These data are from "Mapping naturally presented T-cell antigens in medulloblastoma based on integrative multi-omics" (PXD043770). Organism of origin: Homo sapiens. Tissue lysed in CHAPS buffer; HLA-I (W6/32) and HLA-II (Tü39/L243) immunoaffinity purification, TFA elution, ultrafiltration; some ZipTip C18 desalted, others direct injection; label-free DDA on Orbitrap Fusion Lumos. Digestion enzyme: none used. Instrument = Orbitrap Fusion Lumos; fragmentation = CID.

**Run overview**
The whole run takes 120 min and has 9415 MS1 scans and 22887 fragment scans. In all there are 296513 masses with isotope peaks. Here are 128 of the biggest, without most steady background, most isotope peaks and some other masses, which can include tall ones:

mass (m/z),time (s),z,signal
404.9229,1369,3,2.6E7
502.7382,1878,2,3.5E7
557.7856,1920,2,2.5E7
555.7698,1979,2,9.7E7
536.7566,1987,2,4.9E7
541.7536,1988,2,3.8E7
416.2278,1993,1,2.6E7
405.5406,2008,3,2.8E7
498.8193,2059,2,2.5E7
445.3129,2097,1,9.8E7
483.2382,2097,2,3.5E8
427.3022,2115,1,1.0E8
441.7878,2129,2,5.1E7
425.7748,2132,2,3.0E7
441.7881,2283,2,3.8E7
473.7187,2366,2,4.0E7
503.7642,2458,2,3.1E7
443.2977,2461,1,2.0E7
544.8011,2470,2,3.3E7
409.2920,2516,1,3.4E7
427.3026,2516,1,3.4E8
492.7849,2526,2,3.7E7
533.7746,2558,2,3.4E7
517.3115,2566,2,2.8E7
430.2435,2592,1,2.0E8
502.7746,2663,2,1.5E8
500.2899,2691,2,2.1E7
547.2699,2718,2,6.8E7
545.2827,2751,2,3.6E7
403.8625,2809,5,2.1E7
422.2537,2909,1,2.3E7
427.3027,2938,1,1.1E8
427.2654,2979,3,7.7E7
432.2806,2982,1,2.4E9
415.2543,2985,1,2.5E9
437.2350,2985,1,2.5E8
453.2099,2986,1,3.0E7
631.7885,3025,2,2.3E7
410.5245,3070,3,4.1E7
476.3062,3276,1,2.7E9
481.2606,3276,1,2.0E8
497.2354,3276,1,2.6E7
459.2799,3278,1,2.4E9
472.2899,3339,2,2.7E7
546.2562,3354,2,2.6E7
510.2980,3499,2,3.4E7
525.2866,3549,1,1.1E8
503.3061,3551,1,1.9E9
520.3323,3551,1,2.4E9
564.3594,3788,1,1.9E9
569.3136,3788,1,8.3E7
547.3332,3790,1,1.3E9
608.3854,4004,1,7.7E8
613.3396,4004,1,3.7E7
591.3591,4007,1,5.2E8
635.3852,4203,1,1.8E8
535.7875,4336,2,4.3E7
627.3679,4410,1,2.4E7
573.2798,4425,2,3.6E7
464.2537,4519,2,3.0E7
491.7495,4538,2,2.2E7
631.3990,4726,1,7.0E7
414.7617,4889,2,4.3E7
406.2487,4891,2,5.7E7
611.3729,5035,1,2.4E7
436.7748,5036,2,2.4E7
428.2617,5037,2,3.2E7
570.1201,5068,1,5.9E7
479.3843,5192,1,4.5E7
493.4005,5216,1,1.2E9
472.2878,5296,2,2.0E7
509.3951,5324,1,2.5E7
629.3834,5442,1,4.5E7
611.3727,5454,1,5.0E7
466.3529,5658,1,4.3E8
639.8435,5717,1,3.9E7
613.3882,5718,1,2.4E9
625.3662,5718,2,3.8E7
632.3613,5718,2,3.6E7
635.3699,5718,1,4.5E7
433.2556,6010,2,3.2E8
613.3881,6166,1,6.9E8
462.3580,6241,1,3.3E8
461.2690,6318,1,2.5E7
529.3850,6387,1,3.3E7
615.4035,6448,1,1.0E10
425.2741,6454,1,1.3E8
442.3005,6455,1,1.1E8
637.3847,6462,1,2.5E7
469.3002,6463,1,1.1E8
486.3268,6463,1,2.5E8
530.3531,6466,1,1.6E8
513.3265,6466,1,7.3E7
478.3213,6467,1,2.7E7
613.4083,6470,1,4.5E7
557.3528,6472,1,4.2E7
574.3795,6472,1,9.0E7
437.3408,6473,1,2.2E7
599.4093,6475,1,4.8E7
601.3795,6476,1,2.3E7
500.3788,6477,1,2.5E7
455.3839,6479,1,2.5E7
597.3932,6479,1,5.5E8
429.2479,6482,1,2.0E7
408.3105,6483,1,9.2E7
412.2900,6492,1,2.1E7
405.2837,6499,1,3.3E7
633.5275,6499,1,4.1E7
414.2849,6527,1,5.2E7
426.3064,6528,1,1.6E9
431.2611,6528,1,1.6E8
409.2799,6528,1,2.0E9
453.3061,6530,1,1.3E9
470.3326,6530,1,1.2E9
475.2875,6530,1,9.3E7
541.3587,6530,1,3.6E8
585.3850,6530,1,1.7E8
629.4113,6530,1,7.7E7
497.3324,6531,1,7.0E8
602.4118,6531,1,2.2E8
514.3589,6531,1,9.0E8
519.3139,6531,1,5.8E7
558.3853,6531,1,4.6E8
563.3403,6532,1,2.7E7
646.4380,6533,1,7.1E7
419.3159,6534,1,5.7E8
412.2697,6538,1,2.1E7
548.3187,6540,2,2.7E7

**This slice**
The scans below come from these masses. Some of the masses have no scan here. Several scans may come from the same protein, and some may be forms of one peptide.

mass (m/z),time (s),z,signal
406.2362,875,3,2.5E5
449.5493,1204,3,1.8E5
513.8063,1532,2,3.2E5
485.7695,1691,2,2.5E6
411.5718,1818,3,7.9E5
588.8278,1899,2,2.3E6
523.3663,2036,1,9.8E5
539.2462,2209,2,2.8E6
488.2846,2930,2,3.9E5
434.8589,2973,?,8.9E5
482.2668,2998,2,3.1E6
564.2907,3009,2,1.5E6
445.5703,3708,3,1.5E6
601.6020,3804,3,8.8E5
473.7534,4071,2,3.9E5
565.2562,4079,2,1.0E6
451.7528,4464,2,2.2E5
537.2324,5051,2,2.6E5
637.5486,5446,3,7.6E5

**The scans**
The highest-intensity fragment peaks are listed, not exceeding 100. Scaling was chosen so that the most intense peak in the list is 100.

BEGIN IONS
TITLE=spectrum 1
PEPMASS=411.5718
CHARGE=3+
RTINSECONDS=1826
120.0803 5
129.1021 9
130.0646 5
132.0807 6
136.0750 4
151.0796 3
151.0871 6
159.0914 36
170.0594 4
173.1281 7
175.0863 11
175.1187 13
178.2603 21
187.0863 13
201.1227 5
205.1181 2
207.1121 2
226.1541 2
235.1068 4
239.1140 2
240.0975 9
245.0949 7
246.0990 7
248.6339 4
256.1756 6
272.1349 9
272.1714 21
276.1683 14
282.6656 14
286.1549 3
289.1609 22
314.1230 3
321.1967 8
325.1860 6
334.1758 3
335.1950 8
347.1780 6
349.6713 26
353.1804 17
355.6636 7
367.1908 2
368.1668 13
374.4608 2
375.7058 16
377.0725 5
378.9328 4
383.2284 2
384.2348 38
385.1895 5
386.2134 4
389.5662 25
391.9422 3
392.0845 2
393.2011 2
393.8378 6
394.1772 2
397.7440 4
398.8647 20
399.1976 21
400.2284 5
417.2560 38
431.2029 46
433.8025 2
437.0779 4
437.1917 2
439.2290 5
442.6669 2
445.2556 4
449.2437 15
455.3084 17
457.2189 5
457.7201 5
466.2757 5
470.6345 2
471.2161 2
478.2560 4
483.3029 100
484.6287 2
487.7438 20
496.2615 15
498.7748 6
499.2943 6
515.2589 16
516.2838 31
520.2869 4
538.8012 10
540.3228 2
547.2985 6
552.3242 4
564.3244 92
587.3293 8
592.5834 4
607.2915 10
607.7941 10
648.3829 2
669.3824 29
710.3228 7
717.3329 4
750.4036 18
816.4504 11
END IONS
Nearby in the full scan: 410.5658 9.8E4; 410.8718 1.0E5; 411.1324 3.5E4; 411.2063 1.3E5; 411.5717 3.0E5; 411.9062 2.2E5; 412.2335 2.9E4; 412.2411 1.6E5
Proposed sequence: RVQVWFKNR (99%)
Peak identities: y1 at 175.1187, y2 at 289.1609, y3 at 417.2560, y4 at 564.3244, y4(2+) at 282.6656, y5 at 750.4036, y5(2+) at 375.7058, y8(2+) at 538.8012, b2 at 256.1756, b3 at 384.2348, b4 at 483.3029, b5 at 669.3824, b5(2+) at 335.1950, b6 at 816.4504, y2-NH3 at 272.1349, y3-NH3 at 400.2284, y4-NH3 at 547.2985, y5-NH3(2+) at 367.1908, b2-NH3(2+) at 120.0803, b4-NH3 at 466.2757, a4 at 455.3084, int(FK) at 276.1683, int(VW) at 286.1549, W immonium at 159.0914

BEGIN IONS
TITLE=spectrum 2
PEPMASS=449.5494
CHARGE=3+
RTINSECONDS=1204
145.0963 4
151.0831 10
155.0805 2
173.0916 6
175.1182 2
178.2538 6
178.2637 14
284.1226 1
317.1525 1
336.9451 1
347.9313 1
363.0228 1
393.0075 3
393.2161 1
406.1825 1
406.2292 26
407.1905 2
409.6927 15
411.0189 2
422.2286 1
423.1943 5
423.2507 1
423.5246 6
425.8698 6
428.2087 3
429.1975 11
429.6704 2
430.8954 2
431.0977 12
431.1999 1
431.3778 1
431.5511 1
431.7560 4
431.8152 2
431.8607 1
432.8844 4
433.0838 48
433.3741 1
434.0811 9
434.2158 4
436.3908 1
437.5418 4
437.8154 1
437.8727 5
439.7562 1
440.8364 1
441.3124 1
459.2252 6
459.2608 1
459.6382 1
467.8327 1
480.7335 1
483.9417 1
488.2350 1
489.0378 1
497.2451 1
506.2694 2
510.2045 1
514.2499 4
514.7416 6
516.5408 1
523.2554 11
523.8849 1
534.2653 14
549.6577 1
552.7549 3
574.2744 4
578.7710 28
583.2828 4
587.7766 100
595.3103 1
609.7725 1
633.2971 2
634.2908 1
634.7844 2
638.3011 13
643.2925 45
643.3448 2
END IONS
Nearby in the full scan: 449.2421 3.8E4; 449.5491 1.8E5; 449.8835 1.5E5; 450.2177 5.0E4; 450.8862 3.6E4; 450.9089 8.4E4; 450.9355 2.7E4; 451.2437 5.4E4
Proposed sequence: ATEQVGQHKDAY (99%)
Peak identities: y5 at 633.2971, y5(2+) at 317.1525, y7(2+) at 409.6927, y8(2+) at 459.2252, y9(2+) at 523.2554, y10(2+) at 587.7766, y11(2+) at 638.3011, y11(3+) at 425.8698, b2 at 173.0916, b11(2+) at 583.2828, y9-H2O(2+) at 514.2499, y9-NH3(2+) at 514.7416, y10-H2O(2+) at 578.7710, b2-H2O at 155.0805, b3-H2O at 284.1226, b11-H2O(2+) at 574.2744, a2 at 145.0963

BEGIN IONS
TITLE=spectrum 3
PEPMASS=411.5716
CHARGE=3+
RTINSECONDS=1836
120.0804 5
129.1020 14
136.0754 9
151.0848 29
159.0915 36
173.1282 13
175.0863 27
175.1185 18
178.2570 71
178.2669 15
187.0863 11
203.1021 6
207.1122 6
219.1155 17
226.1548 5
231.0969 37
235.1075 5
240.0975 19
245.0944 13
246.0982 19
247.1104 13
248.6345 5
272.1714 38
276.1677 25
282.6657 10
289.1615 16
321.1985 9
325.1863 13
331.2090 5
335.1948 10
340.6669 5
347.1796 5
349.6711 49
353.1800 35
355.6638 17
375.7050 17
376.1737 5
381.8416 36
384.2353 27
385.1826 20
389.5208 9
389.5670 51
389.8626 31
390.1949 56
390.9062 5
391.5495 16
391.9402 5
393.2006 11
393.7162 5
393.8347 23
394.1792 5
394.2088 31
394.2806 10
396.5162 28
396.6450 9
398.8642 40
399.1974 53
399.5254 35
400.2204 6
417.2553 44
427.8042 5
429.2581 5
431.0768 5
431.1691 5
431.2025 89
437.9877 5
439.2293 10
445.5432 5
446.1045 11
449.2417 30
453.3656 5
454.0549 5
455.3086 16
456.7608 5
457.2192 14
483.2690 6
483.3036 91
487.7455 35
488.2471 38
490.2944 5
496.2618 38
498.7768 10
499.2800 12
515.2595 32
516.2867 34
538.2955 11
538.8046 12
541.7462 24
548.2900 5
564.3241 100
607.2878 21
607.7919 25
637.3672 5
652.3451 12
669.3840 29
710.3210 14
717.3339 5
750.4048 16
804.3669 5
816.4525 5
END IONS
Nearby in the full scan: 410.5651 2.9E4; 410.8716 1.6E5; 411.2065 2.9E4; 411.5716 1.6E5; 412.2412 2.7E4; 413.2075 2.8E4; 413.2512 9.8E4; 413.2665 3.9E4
The same precursor as scan 1 and at about the same time. The peaks in common include scan 1's y1, y2, y3, y4, y4(2+), y5, y5(2+) and y8(2+).
Proposed sequence: RVQVWFKNR (99%)
Peak identities: y1 at 175.1185, y2 at 289.1615, y3 at 417.2553, y4 at 564.3241, y4(2+) at 282.6657, y5 at 750.4048, y5(2+) at 375.7050, y8(2+) at 538.8046, b3 at 384.2353, b4 at 483.3036, b5 at 669.3840, b5(2+) at 335.1948, b6 at 816.4525, b2-NH3(2+) at 120.0804, a4 at 455.3086, W immonium at 159.0915

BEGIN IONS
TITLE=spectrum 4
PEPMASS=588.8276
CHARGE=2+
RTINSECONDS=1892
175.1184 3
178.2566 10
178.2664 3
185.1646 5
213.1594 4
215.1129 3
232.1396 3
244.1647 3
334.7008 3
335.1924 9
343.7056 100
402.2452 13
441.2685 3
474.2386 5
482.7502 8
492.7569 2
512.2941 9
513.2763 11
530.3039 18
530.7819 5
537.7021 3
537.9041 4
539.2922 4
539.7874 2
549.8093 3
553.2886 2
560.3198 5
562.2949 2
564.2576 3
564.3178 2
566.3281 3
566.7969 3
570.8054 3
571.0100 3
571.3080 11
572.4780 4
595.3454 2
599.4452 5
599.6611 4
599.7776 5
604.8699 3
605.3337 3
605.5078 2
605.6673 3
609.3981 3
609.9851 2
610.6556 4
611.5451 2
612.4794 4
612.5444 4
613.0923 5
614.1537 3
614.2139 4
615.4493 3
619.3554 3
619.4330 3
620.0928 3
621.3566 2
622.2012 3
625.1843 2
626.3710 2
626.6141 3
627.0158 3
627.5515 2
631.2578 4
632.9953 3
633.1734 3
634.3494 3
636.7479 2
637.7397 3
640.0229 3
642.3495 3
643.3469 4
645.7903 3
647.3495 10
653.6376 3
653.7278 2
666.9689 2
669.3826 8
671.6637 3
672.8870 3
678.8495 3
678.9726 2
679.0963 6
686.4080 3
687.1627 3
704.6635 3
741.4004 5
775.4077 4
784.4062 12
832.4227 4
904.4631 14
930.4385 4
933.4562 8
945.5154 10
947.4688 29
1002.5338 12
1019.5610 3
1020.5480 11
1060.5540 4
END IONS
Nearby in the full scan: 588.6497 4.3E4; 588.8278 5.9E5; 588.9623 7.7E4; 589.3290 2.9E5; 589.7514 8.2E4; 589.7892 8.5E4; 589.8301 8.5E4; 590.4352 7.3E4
Proposed sequence: VLYDRQGIGR (99%)
Peak identities: y1 at 175.1184, y2 at 232.1396, y4 at 402.2452, y5 at 530.3039, y6 at 686.4080, y6(2+) at 343.7056, y8(2+) at 482.7502, y9(2+) at 539.2922, b2 at 213.1594, b5 at 647.3495, b6 at 775.4077, b7 at 832.4227, b8 at 945.5154, b9 at 1002.5338, y2-NH3 at 215.1129, y5-NH3 at 513.2763, y6-NH3 at 669.3826, y6-NH3(2+) at 335.1924, y7-NH3 at 784.4062, y8-NH3 at 947.4688, y8-NH3(2+) at 474.2386, y9-NH3 at 1060.5540, y9-NH3(2+) at 530.7819, a2 at 185.1646, a5 at 619.3554

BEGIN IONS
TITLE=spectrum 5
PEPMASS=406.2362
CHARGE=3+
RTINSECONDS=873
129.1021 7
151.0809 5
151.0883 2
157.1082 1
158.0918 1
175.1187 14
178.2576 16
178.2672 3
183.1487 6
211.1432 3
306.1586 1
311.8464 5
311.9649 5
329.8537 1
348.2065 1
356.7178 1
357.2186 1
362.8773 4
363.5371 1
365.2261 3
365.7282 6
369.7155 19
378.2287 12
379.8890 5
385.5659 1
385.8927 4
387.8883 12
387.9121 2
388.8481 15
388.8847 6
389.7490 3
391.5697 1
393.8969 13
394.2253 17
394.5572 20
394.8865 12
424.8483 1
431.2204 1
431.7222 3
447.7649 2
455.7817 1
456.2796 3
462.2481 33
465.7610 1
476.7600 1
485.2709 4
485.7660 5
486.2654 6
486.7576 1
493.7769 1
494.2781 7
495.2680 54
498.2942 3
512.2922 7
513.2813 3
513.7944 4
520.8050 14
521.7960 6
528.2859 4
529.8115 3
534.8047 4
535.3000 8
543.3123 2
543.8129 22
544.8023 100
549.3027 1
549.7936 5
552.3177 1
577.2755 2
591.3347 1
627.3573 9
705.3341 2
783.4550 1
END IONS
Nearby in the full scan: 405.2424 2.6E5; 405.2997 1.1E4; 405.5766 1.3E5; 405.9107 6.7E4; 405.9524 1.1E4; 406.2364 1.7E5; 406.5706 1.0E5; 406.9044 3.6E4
Proposed sequence: KVKRGADGVMR (99%)
Peak identities: y1 at 175.1187, y2 at 306.1586, y4 at 462.2481, y5 at 577.2755, y7 at 705.3341, y8(2+) at 431.2204, y9(2+) at 495.2680, y10(2+) at 544.8023, y10(3+) at 363.5371, b7(2+) at 378.2287, b10(2+) at 521.7960, y1-H2O at 157.1082, y1-NH3 at 158.0918, y9-H2O(2+) at 486.2654, y9-NH3(2+) at 486.7576, b2-NH3 at 211.1432, b7-NH3(2+) at 369.7155, b9-NH3(2+) at 447.7649, b10-NH3(2+) at 513.2813

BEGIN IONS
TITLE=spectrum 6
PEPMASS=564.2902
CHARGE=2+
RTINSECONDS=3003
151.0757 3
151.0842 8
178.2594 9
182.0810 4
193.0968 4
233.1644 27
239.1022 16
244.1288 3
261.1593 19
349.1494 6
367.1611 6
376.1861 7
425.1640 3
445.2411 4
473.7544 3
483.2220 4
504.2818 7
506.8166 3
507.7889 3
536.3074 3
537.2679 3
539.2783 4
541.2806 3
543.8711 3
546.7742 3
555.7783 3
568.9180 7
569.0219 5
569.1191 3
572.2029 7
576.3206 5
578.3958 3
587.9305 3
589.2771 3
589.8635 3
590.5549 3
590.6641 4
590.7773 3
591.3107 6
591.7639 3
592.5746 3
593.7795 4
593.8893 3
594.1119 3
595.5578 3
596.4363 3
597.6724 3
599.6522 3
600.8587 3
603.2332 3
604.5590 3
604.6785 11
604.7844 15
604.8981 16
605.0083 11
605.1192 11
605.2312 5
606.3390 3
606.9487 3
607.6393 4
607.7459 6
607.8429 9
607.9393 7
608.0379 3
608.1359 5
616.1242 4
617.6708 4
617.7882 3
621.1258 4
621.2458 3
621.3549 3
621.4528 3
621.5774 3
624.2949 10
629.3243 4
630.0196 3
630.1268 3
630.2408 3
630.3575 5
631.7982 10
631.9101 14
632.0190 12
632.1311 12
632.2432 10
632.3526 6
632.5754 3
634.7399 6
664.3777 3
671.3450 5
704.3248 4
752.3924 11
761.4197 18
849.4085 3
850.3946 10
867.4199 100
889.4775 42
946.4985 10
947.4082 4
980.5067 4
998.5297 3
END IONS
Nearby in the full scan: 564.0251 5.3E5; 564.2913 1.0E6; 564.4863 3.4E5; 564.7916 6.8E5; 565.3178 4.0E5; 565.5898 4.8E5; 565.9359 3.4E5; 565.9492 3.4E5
Proposed sequence: FLDKSGLQGY (99%)
Peak identities: y1 at 182.0810, y2 at 239.1022, y3 at 367.1611, y5 at 537.2679, y6 at 624.2949, y7 at 752.3924, y8 at 867.4199, y9 at 980.5067, b2 at 261.1593, b3 at 376.1861, b4 at 504.2818, b5 at 591.3107, b7 at 761.4197, b8 at 889.4775, b8(2+) at 445.2411, b9 at 946.4985, b9(2+) at 473.7544, y3-H2O at 349.1494, y8-H2O at 849.4085, y8-NH3 at 850.3946, a2 at 233.1644, precursor-NH3(2+) at 555.7783, int(DK) at 244.1288

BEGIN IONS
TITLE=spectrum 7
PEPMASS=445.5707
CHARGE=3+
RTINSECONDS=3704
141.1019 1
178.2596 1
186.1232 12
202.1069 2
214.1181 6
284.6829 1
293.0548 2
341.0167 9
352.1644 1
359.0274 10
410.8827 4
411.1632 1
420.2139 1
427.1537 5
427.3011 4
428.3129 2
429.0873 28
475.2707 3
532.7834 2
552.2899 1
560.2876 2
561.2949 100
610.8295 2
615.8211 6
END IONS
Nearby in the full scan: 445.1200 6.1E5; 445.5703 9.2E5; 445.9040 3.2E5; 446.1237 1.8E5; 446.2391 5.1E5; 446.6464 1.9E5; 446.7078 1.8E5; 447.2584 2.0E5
Proposed sequence: NVGDWLRGVYR (90%)
Peak identities: y7(2+) at 475.2707, y8(2+) at 532.7834, y9(2+) at 561.2949, y10(2+) at 610.8295, b2 at 214.1181, y9-H2O(2+) at 552.2899, a2 at 186.1232

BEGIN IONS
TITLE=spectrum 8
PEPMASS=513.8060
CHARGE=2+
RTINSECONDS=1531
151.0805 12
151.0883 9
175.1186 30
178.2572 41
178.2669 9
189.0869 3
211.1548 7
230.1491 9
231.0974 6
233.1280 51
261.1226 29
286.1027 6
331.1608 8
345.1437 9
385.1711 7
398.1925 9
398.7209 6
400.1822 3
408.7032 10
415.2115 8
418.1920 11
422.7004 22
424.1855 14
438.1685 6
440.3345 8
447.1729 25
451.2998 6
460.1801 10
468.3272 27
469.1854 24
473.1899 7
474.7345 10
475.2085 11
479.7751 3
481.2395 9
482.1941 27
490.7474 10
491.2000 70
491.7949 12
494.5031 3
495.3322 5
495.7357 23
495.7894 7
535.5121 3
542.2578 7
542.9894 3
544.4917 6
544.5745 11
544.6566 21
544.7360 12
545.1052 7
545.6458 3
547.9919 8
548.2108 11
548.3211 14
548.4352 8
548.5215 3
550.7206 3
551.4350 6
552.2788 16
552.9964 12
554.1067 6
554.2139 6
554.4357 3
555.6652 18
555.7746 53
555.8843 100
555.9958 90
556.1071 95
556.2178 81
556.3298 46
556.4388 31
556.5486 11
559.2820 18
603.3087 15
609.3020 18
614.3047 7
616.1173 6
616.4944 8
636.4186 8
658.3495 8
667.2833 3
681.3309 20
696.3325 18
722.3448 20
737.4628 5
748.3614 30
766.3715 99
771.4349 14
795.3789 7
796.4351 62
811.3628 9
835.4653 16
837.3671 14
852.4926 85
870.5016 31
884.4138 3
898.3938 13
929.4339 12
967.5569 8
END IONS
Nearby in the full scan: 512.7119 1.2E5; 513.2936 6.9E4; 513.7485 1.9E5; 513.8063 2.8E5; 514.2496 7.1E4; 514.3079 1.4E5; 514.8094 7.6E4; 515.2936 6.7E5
Proposed sequence: RVLVPATDR (90%)
Peak identities: y1 at 175.1186, y5 at 559.2820, y6 at 658.3495, y7 at 771.4349, y8 at 870.5016, b4 at 468.3272, b6 at 636.4186, b7 at 737.4628, b8 at 852.4926, y5-NH3 at 542.2578, b4-NH3 at 451.2998, b8-NH3 at 835.4653, a4 at 440.3345

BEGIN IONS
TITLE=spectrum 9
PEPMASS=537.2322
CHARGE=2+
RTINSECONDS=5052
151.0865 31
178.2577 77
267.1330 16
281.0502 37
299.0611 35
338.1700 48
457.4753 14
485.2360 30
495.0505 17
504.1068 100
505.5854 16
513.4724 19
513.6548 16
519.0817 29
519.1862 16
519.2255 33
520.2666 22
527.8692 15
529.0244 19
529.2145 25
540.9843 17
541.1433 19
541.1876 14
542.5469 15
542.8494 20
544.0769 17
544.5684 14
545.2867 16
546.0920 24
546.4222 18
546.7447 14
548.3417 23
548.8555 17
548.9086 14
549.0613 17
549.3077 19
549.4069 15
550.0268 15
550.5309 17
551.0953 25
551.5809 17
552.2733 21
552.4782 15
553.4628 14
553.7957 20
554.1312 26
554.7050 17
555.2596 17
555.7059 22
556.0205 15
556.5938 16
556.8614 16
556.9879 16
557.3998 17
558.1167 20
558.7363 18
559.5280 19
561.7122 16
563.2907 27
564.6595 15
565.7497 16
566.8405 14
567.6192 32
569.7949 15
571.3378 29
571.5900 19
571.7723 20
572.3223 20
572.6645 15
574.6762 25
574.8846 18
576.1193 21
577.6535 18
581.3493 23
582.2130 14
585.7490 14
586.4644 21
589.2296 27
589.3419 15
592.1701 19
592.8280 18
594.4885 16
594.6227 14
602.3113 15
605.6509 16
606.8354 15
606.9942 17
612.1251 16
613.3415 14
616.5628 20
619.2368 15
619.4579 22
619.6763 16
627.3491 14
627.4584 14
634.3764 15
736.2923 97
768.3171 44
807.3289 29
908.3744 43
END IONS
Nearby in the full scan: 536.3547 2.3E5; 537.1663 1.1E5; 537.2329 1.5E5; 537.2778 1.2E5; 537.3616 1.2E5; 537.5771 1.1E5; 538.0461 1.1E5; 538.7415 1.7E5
Proposed sequence: TWDDAFATF (90%)
Peak identities: y2 at 267.1330, y3 at 338.1700, y4 at 485.2360, b5 at 589.2296, b6 at 736.2923, b7 at 807.3289, b8 at 908.3744, y7-H2O at 768.3171

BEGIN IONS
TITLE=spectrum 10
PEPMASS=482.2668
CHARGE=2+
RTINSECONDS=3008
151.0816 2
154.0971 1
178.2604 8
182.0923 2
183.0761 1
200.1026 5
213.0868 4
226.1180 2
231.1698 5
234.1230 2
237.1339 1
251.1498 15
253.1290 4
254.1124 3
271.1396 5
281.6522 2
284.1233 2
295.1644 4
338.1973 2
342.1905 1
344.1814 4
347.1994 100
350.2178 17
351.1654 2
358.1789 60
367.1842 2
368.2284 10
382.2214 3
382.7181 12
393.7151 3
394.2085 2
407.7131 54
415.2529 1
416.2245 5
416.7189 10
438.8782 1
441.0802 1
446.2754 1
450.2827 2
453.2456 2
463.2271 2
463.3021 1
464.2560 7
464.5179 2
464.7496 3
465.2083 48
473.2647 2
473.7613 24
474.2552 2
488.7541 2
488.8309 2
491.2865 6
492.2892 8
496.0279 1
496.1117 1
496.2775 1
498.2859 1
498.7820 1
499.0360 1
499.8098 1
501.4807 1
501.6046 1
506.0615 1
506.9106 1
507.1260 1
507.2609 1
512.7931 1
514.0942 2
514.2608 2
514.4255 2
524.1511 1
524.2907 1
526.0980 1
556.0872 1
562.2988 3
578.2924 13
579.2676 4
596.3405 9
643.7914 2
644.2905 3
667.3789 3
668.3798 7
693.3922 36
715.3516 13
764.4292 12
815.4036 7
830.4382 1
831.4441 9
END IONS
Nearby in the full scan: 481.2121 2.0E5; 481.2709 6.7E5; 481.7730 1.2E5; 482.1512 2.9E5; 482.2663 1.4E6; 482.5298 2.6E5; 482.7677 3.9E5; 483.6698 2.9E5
Proposed sequence: QAAPDLHVL (99%)
Peak identities: y2 at 231.1698, y3 at 368.2284, y5 at 596.3405, y6 at 693.3922, y6(2+) at 347.1994, y7 at 764.4292, y7(2+) at 382.7181, b2 at 200.1026, b3 at 271.1396, b7(2+) at 367.1842, b8(2+) at 416.7189, y3-H2O at 350.2178, y4-H2O at 463.3021, y6-H2O(2+) at 338.1973, b2-H2O at 182.0923, b2-NH3 at 183.0761, b3-H2O at 253.1290, b3-NH3 at 254.1124, b4-NH3 at 351.1654, b5-H2O at 465.2083, b6-H2O at 578.2924, b7-H2O at 715.3516, b7-H2O(2+) at 358.1789, b8-NH3 at 815.4036, b8-H2O(2+) at 407.7131, precursor-H2O(2+) at 473.2647, int(PD) at 213.0868, int(HV) at 237.1339, int(LH) at 251.1498, int(APD) at 284.1233, int(PDLH) at 463.2271, int(PDLHV) at 562.2988

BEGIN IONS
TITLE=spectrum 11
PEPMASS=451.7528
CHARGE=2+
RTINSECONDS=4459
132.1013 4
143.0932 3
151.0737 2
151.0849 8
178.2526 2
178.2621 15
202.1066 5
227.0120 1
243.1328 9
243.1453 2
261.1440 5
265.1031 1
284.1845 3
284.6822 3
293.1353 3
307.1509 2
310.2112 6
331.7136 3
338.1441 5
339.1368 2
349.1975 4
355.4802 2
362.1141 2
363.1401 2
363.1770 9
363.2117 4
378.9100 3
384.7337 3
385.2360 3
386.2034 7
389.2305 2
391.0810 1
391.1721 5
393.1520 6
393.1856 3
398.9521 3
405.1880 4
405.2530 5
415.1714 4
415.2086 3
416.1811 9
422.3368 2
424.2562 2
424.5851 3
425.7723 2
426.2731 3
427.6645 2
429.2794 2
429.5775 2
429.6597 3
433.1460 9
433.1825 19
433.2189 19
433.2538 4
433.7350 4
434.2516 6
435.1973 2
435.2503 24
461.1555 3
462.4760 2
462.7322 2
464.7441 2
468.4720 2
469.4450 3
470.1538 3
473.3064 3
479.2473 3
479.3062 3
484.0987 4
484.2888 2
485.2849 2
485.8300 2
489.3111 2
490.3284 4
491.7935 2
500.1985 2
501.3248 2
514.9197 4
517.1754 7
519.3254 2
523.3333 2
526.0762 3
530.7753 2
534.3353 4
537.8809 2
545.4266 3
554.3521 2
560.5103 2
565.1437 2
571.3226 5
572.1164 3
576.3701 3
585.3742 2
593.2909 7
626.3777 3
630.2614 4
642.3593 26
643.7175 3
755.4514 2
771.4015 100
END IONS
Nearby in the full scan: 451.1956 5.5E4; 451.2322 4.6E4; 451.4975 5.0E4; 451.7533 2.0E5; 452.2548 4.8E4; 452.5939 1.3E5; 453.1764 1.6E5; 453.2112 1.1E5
Proposed sequence: LPVGGFAEL (99%)
Peak identities: y1 at 132.1013, y2 at 261.1440, y4 at 479.2473, y6 at 593.2909, b3 at 310.2112, b5 at 424.2562, b6 at 571.3226, b7 at 642.3593, b8 at 771.4015, y2-H2O at 243.1328

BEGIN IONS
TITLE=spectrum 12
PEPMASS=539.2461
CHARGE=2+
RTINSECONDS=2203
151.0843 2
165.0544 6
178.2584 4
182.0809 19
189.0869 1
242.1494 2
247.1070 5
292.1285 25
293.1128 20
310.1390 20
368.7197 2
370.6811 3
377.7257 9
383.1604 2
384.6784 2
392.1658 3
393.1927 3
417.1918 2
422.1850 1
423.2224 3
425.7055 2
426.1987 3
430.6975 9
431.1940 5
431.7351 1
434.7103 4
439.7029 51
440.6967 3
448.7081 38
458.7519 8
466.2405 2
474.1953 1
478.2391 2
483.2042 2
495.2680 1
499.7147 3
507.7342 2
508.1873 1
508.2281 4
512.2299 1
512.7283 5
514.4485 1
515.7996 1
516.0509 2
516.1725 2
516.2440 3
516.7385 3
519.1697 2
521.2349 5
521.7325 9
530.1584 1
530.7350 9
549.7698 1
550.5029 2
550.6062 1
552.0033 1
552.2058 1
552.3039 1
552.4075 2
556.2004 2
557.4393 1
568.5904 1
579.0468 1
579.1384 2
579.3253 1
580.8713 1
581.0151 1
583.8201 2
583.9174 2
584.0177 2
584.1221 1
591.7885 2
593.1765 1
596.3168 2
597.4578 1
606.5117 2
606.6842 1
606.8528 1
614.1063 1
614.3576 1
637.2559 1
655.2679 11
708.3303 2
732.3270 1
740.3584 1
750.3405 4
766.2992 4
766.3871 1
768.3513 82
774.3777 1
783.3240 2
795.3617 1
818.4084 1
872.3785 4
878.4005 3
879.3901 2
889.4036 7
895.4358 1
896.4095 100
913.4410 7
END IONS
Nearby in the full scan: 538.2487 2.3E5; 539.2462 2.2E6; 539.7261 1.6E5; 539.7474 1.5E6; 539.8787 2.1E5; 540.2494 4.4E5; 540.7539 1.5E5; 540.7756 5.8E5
Proposed sequence: TSDDHVIQY (99%)
Peak identities: y1 at 182.0809, y2 at 310.1390, y3 at 423.2224, y6 at 774.3777, y7 at 889.4036, b2 at 189.0869, b5 at 556.2004, b6 at 655.2679, b7 at 768.3513, b7(2+) at 384.6784, b8 at 896.4095, b8(2+) at 448.7081, y2-H2O at 292.1285, y2-NH3 at 293.1128, y7-NH3 at 872.3785, b6-H2O at 637.2559, b7-H2O at 750.3405, b8-H2O at 878.4005, b8-NH3 at 879.3901, b8-H2O(2+) at 439.7029, a7 at 740.3584, precursor-NH3(2+) at 530.7350, int(IQ) at 242.1494

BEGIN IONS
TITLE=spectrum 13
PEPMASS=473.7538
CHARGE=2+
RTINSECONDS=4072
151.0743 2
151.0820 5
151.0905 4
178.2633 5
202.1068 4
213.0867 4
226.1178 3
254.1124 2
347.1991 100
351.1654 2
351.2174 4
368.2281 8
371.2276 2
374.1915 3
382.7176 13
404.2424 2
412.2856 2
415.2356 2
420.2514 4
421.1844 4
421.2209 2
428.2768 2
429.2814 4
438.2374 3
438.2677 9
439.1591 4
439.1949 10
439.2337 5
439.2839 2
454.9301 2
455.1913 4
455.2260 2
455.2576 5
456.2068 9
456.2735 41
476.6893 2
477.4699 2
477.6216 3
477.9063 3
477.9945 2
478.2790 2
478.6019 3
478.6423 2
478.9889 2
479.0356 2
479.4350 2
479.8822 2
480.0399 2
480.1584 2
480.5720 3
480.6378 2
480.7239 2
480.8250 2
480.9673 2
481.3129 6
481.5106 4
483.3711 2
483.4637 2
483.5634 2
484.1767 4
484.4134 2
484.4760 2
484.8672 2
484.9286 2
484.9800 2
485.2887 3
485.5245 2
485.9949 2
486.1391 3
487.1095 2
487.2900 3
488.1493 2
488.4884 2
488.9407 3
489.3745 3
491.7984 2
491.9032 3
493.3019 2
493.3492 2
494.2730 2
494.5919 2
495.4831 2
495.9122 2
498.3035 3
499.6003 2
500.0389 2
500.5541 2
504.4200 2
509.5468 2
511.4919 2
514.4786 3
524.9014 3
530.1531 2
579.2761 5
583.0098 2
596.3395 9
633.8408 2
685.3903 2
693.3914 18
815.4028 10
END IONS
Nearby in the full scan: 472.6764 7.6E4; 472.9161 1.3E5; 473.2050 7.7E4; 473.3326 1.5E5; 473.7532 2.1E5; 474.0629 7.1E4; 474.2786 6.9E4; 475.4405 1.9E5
Compared with scan 10, this peptide measures about 17.03 Da lighter. The peaks in common include scan 10's y3, y5, y6, y6(2+) and y7(2+). Moved by the same mass: scan 10's b3 to 254.1124.
Proposed sequence: [Gln->pyro-Glu]-QAAPDLHVL (99%)
Peak identities: y3 at 368.2281, y4 at 481.3129, y5 at 596.3395, y6 at 693.3914, y6(2+) at 347.1991, y7(2+) at 382.7176, b3 at 254.1124, b4 at 351.1654, b6 at 579.2761, b8 at 815.4028, a3 at 226.1178

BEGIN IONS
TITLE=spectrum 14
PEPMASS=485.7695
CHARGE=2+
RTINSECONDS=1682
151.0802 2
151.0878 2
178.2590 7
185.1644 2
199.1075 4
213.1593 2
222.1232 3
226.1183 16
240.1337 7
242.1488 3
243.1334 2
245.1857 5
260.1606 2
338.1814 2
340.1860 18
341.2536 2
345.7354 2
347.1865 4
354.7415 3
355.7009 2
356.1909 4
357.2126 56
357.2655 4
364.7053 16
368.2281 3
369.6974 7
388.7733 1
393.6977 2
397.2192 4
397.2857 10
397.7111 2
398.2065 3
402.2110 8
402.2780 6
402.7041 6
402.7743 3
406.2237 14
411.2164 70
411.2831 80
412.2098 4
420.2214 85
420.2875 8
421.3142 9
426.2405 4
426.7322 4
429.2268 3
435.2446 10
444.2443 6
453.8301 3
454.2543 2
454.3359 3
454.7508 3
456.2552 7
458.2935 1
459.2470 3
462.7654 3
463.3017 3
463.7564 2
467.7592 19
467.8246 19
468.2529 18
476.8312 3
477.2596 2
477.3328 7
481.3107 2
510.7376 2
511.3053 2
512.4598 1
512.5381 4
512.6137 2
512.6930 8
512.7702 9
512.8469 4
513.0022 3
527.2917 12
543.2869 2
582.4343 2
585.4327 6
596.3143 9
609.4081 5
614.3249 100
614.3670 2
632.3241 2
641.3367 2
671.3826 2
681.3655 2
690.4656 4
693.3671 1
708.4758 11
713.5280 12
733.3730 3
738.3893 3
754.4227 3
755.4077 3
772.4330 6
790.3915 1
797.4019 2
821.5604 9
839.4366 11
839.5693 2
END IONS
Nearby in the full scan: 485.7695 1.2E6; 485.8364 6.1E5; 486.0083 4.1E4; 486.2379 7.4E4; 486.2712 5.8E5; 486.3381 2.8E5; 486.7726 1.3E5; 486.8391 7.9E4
Proposed sequence: TPTRASPQL (99%)
Peak identities: y2 at 260.1606, y3 at 357.2126, y4 at 444.2443, y6 at 671.3826, y7 at 772.4330, y8(2+) at 435.2446, b2 at 199.1075, b4 at 456.2552, b5 at 527.2917, b6 at 614.3249, b7(2+) at 356.1909, b8 at 839.4366, b8(2+) at 420.2214, y2-H2O at 242.1488, y2-NH3 at 243.1334, y3-NH3 at 340.1860, y7-H2O at 754.4227, y7-NH3 at 755.4077, y8-NH3(2+) at 426.7322, b6-H2O at 596.3143, b7-H2O at 693.3671, b7-H2O(2+) at 347.1865, b8-H2O(2+) at 411.2164, precursor-NH3(2+) at 477.2596, int(PQ) at 226.1183

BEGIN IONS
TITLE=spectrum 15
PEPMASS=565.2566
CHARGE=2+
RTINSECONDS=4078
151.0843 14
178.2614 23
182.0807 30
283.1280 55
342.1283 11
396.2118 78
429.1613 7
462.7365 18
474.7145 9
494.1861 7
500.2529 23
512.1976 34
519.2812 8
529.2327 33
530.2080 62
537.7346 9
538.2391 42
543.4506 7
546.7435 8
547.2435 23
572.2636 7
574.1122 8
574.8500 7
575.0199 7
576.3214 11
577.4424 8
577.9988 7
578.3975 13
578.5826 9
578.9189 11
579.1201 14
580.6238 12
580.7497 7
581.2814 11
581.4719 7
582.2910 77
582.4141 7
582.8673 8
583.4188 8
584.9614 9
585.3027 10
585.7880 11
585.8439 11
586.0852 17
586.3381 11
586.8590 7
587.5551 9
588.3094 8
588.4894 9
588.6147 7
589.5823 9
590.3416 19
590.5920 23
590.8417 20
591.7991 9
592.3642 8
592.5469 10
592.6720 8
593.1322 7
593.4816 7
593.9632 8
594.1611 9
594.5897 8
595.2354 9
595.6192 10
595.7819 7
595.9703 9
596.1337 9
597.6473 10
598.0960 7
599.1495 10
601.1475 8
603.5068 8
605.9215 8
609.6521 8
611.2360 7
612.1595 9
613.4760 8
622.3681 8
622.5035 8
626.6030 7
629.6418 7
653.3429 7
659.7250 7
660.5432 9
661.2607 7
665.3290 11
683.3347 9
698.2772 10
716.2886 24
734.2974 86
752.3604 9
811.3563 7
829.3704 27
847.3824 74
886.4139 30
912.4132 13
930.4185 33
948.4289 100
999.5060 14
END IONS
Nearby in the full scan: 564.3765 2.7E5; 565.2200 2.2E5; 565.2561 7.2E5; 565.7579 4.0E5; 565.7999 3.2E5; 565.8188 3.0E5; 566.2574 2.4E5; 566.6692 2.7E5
Proposed sequence: ETESTWLTY (99%)
Peak identities: y1 at 182.0807, y2 at 283.1280, y3 at 396.2118, y4 at 582.2910, y5 at 683.3347, b6 at 734.2974, b7 at 847.3824, b8 at 948.4289, y5-H2O at 665.3290, y6-H2O at 752.3604, b3-H2O at 342.1283, b4-H2O at 429.1613, b5-H2O at 530.2080, b6-H2O at 716.2886, b7-H2O at 829.3704, b8-H2O at 930.4185

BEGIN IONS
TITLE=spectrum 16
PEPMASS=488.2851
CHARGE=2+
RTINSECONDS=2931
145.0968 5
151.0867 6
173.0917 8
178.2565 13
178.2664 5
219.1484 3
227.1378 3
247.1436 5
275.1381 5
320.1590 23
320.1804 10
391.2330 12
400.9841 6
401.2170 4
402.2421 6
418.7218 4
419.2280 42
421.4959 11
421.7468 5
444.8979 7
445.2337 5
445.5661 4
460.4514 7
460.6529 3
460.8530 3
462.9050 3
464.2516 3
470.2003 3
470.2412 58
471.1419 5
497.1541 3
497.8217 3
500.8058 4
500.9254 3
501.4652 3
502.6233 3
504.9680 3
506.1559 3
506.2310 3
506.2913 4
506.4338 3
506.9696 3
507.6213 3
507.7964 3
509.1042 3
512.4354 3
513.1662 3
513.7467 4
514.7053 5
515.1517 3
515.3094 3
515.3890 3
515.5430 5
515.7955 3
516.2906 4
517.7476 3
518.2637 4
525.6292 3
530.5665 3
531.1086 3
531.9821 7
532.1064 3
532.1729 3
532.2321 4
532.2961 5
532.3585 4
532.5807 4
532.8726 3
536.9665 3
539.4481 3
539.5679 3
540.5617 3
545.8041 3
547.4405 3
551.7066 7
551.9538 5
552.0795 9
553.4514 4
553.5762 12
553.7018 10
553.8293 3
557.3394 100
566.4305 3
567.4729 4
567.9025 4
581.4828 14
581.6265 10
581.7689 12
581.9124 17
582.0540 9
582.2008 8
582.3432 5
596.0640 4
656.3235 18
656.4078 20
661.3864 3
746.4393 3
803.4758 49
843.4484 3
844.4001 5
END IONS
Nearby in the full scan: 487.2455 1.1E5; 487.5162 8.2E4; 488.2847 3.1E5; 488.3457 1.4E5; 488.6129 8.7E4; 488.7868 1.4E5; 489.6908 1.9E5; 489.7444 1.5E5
Proposed sequence: TAFVPTALR (95%)
Peak identities: y5 at 557.3394, y6 at 656.4078, y7 at 803.4758, y7(2+) at 402.2421, b2 at 173.0917, b3 at 320.1590, b4 at 419.2280, b4-H2O at 401.2170, a2 at 145.0968, a4 at 391.2330

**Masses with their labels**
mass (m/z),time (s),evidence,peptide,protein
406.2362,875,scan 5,KVKRGADGVMR,PICALM
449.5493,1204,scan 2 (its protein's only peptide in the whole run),ATEQVGQHKDAY,API5 (rests on one peptide)
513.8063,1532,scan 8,RVLVPATDR,EIF3E
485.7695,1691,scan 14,TPTRASPQL,COL6A3
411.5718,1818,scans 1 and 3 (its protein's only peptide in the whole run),RVQVWFKNR,CRX (or a close relative) (rests on one peptide)
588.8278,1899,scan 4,VLYDRQGIGR,COPS6
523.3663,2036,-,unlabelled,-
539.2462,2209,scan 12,TSDDHVIQY,PDE8B
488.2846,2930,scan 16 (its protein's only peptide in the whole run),TAFVPTALR,SLC27A3 (rests on one peptide)
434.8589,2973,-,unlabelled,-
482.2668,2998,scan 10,QAAPDLHVL,FBXO32
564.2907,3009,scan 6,FLDKSGLQGY,PICALM
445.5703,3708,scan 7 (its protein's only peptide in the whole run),NVGDWLRGVYR,TOMM6 (rests on one peptide)
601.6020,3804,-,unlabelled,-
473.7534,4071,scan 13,[Gln->pyro-Glu]-QAAPDLHVL,FBXO32
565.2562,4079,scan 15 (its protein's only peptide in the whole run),ETESTWLTY,BAALC (rests on one peptide)
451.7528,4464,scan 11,LPVGGFAEL,WWP2
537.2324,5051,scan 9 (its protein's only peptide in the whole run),TWDDAFATF,LRRC45 (rests on one peptide)
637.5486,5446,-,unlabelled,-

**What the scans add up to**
- Scans 5 and 6: 2 peptides of Phosphatidylinositol-binding clathrin assembly protein (PICALM, Q13492). These scans cover residues 109-118 and 147-157 of its 652 residues.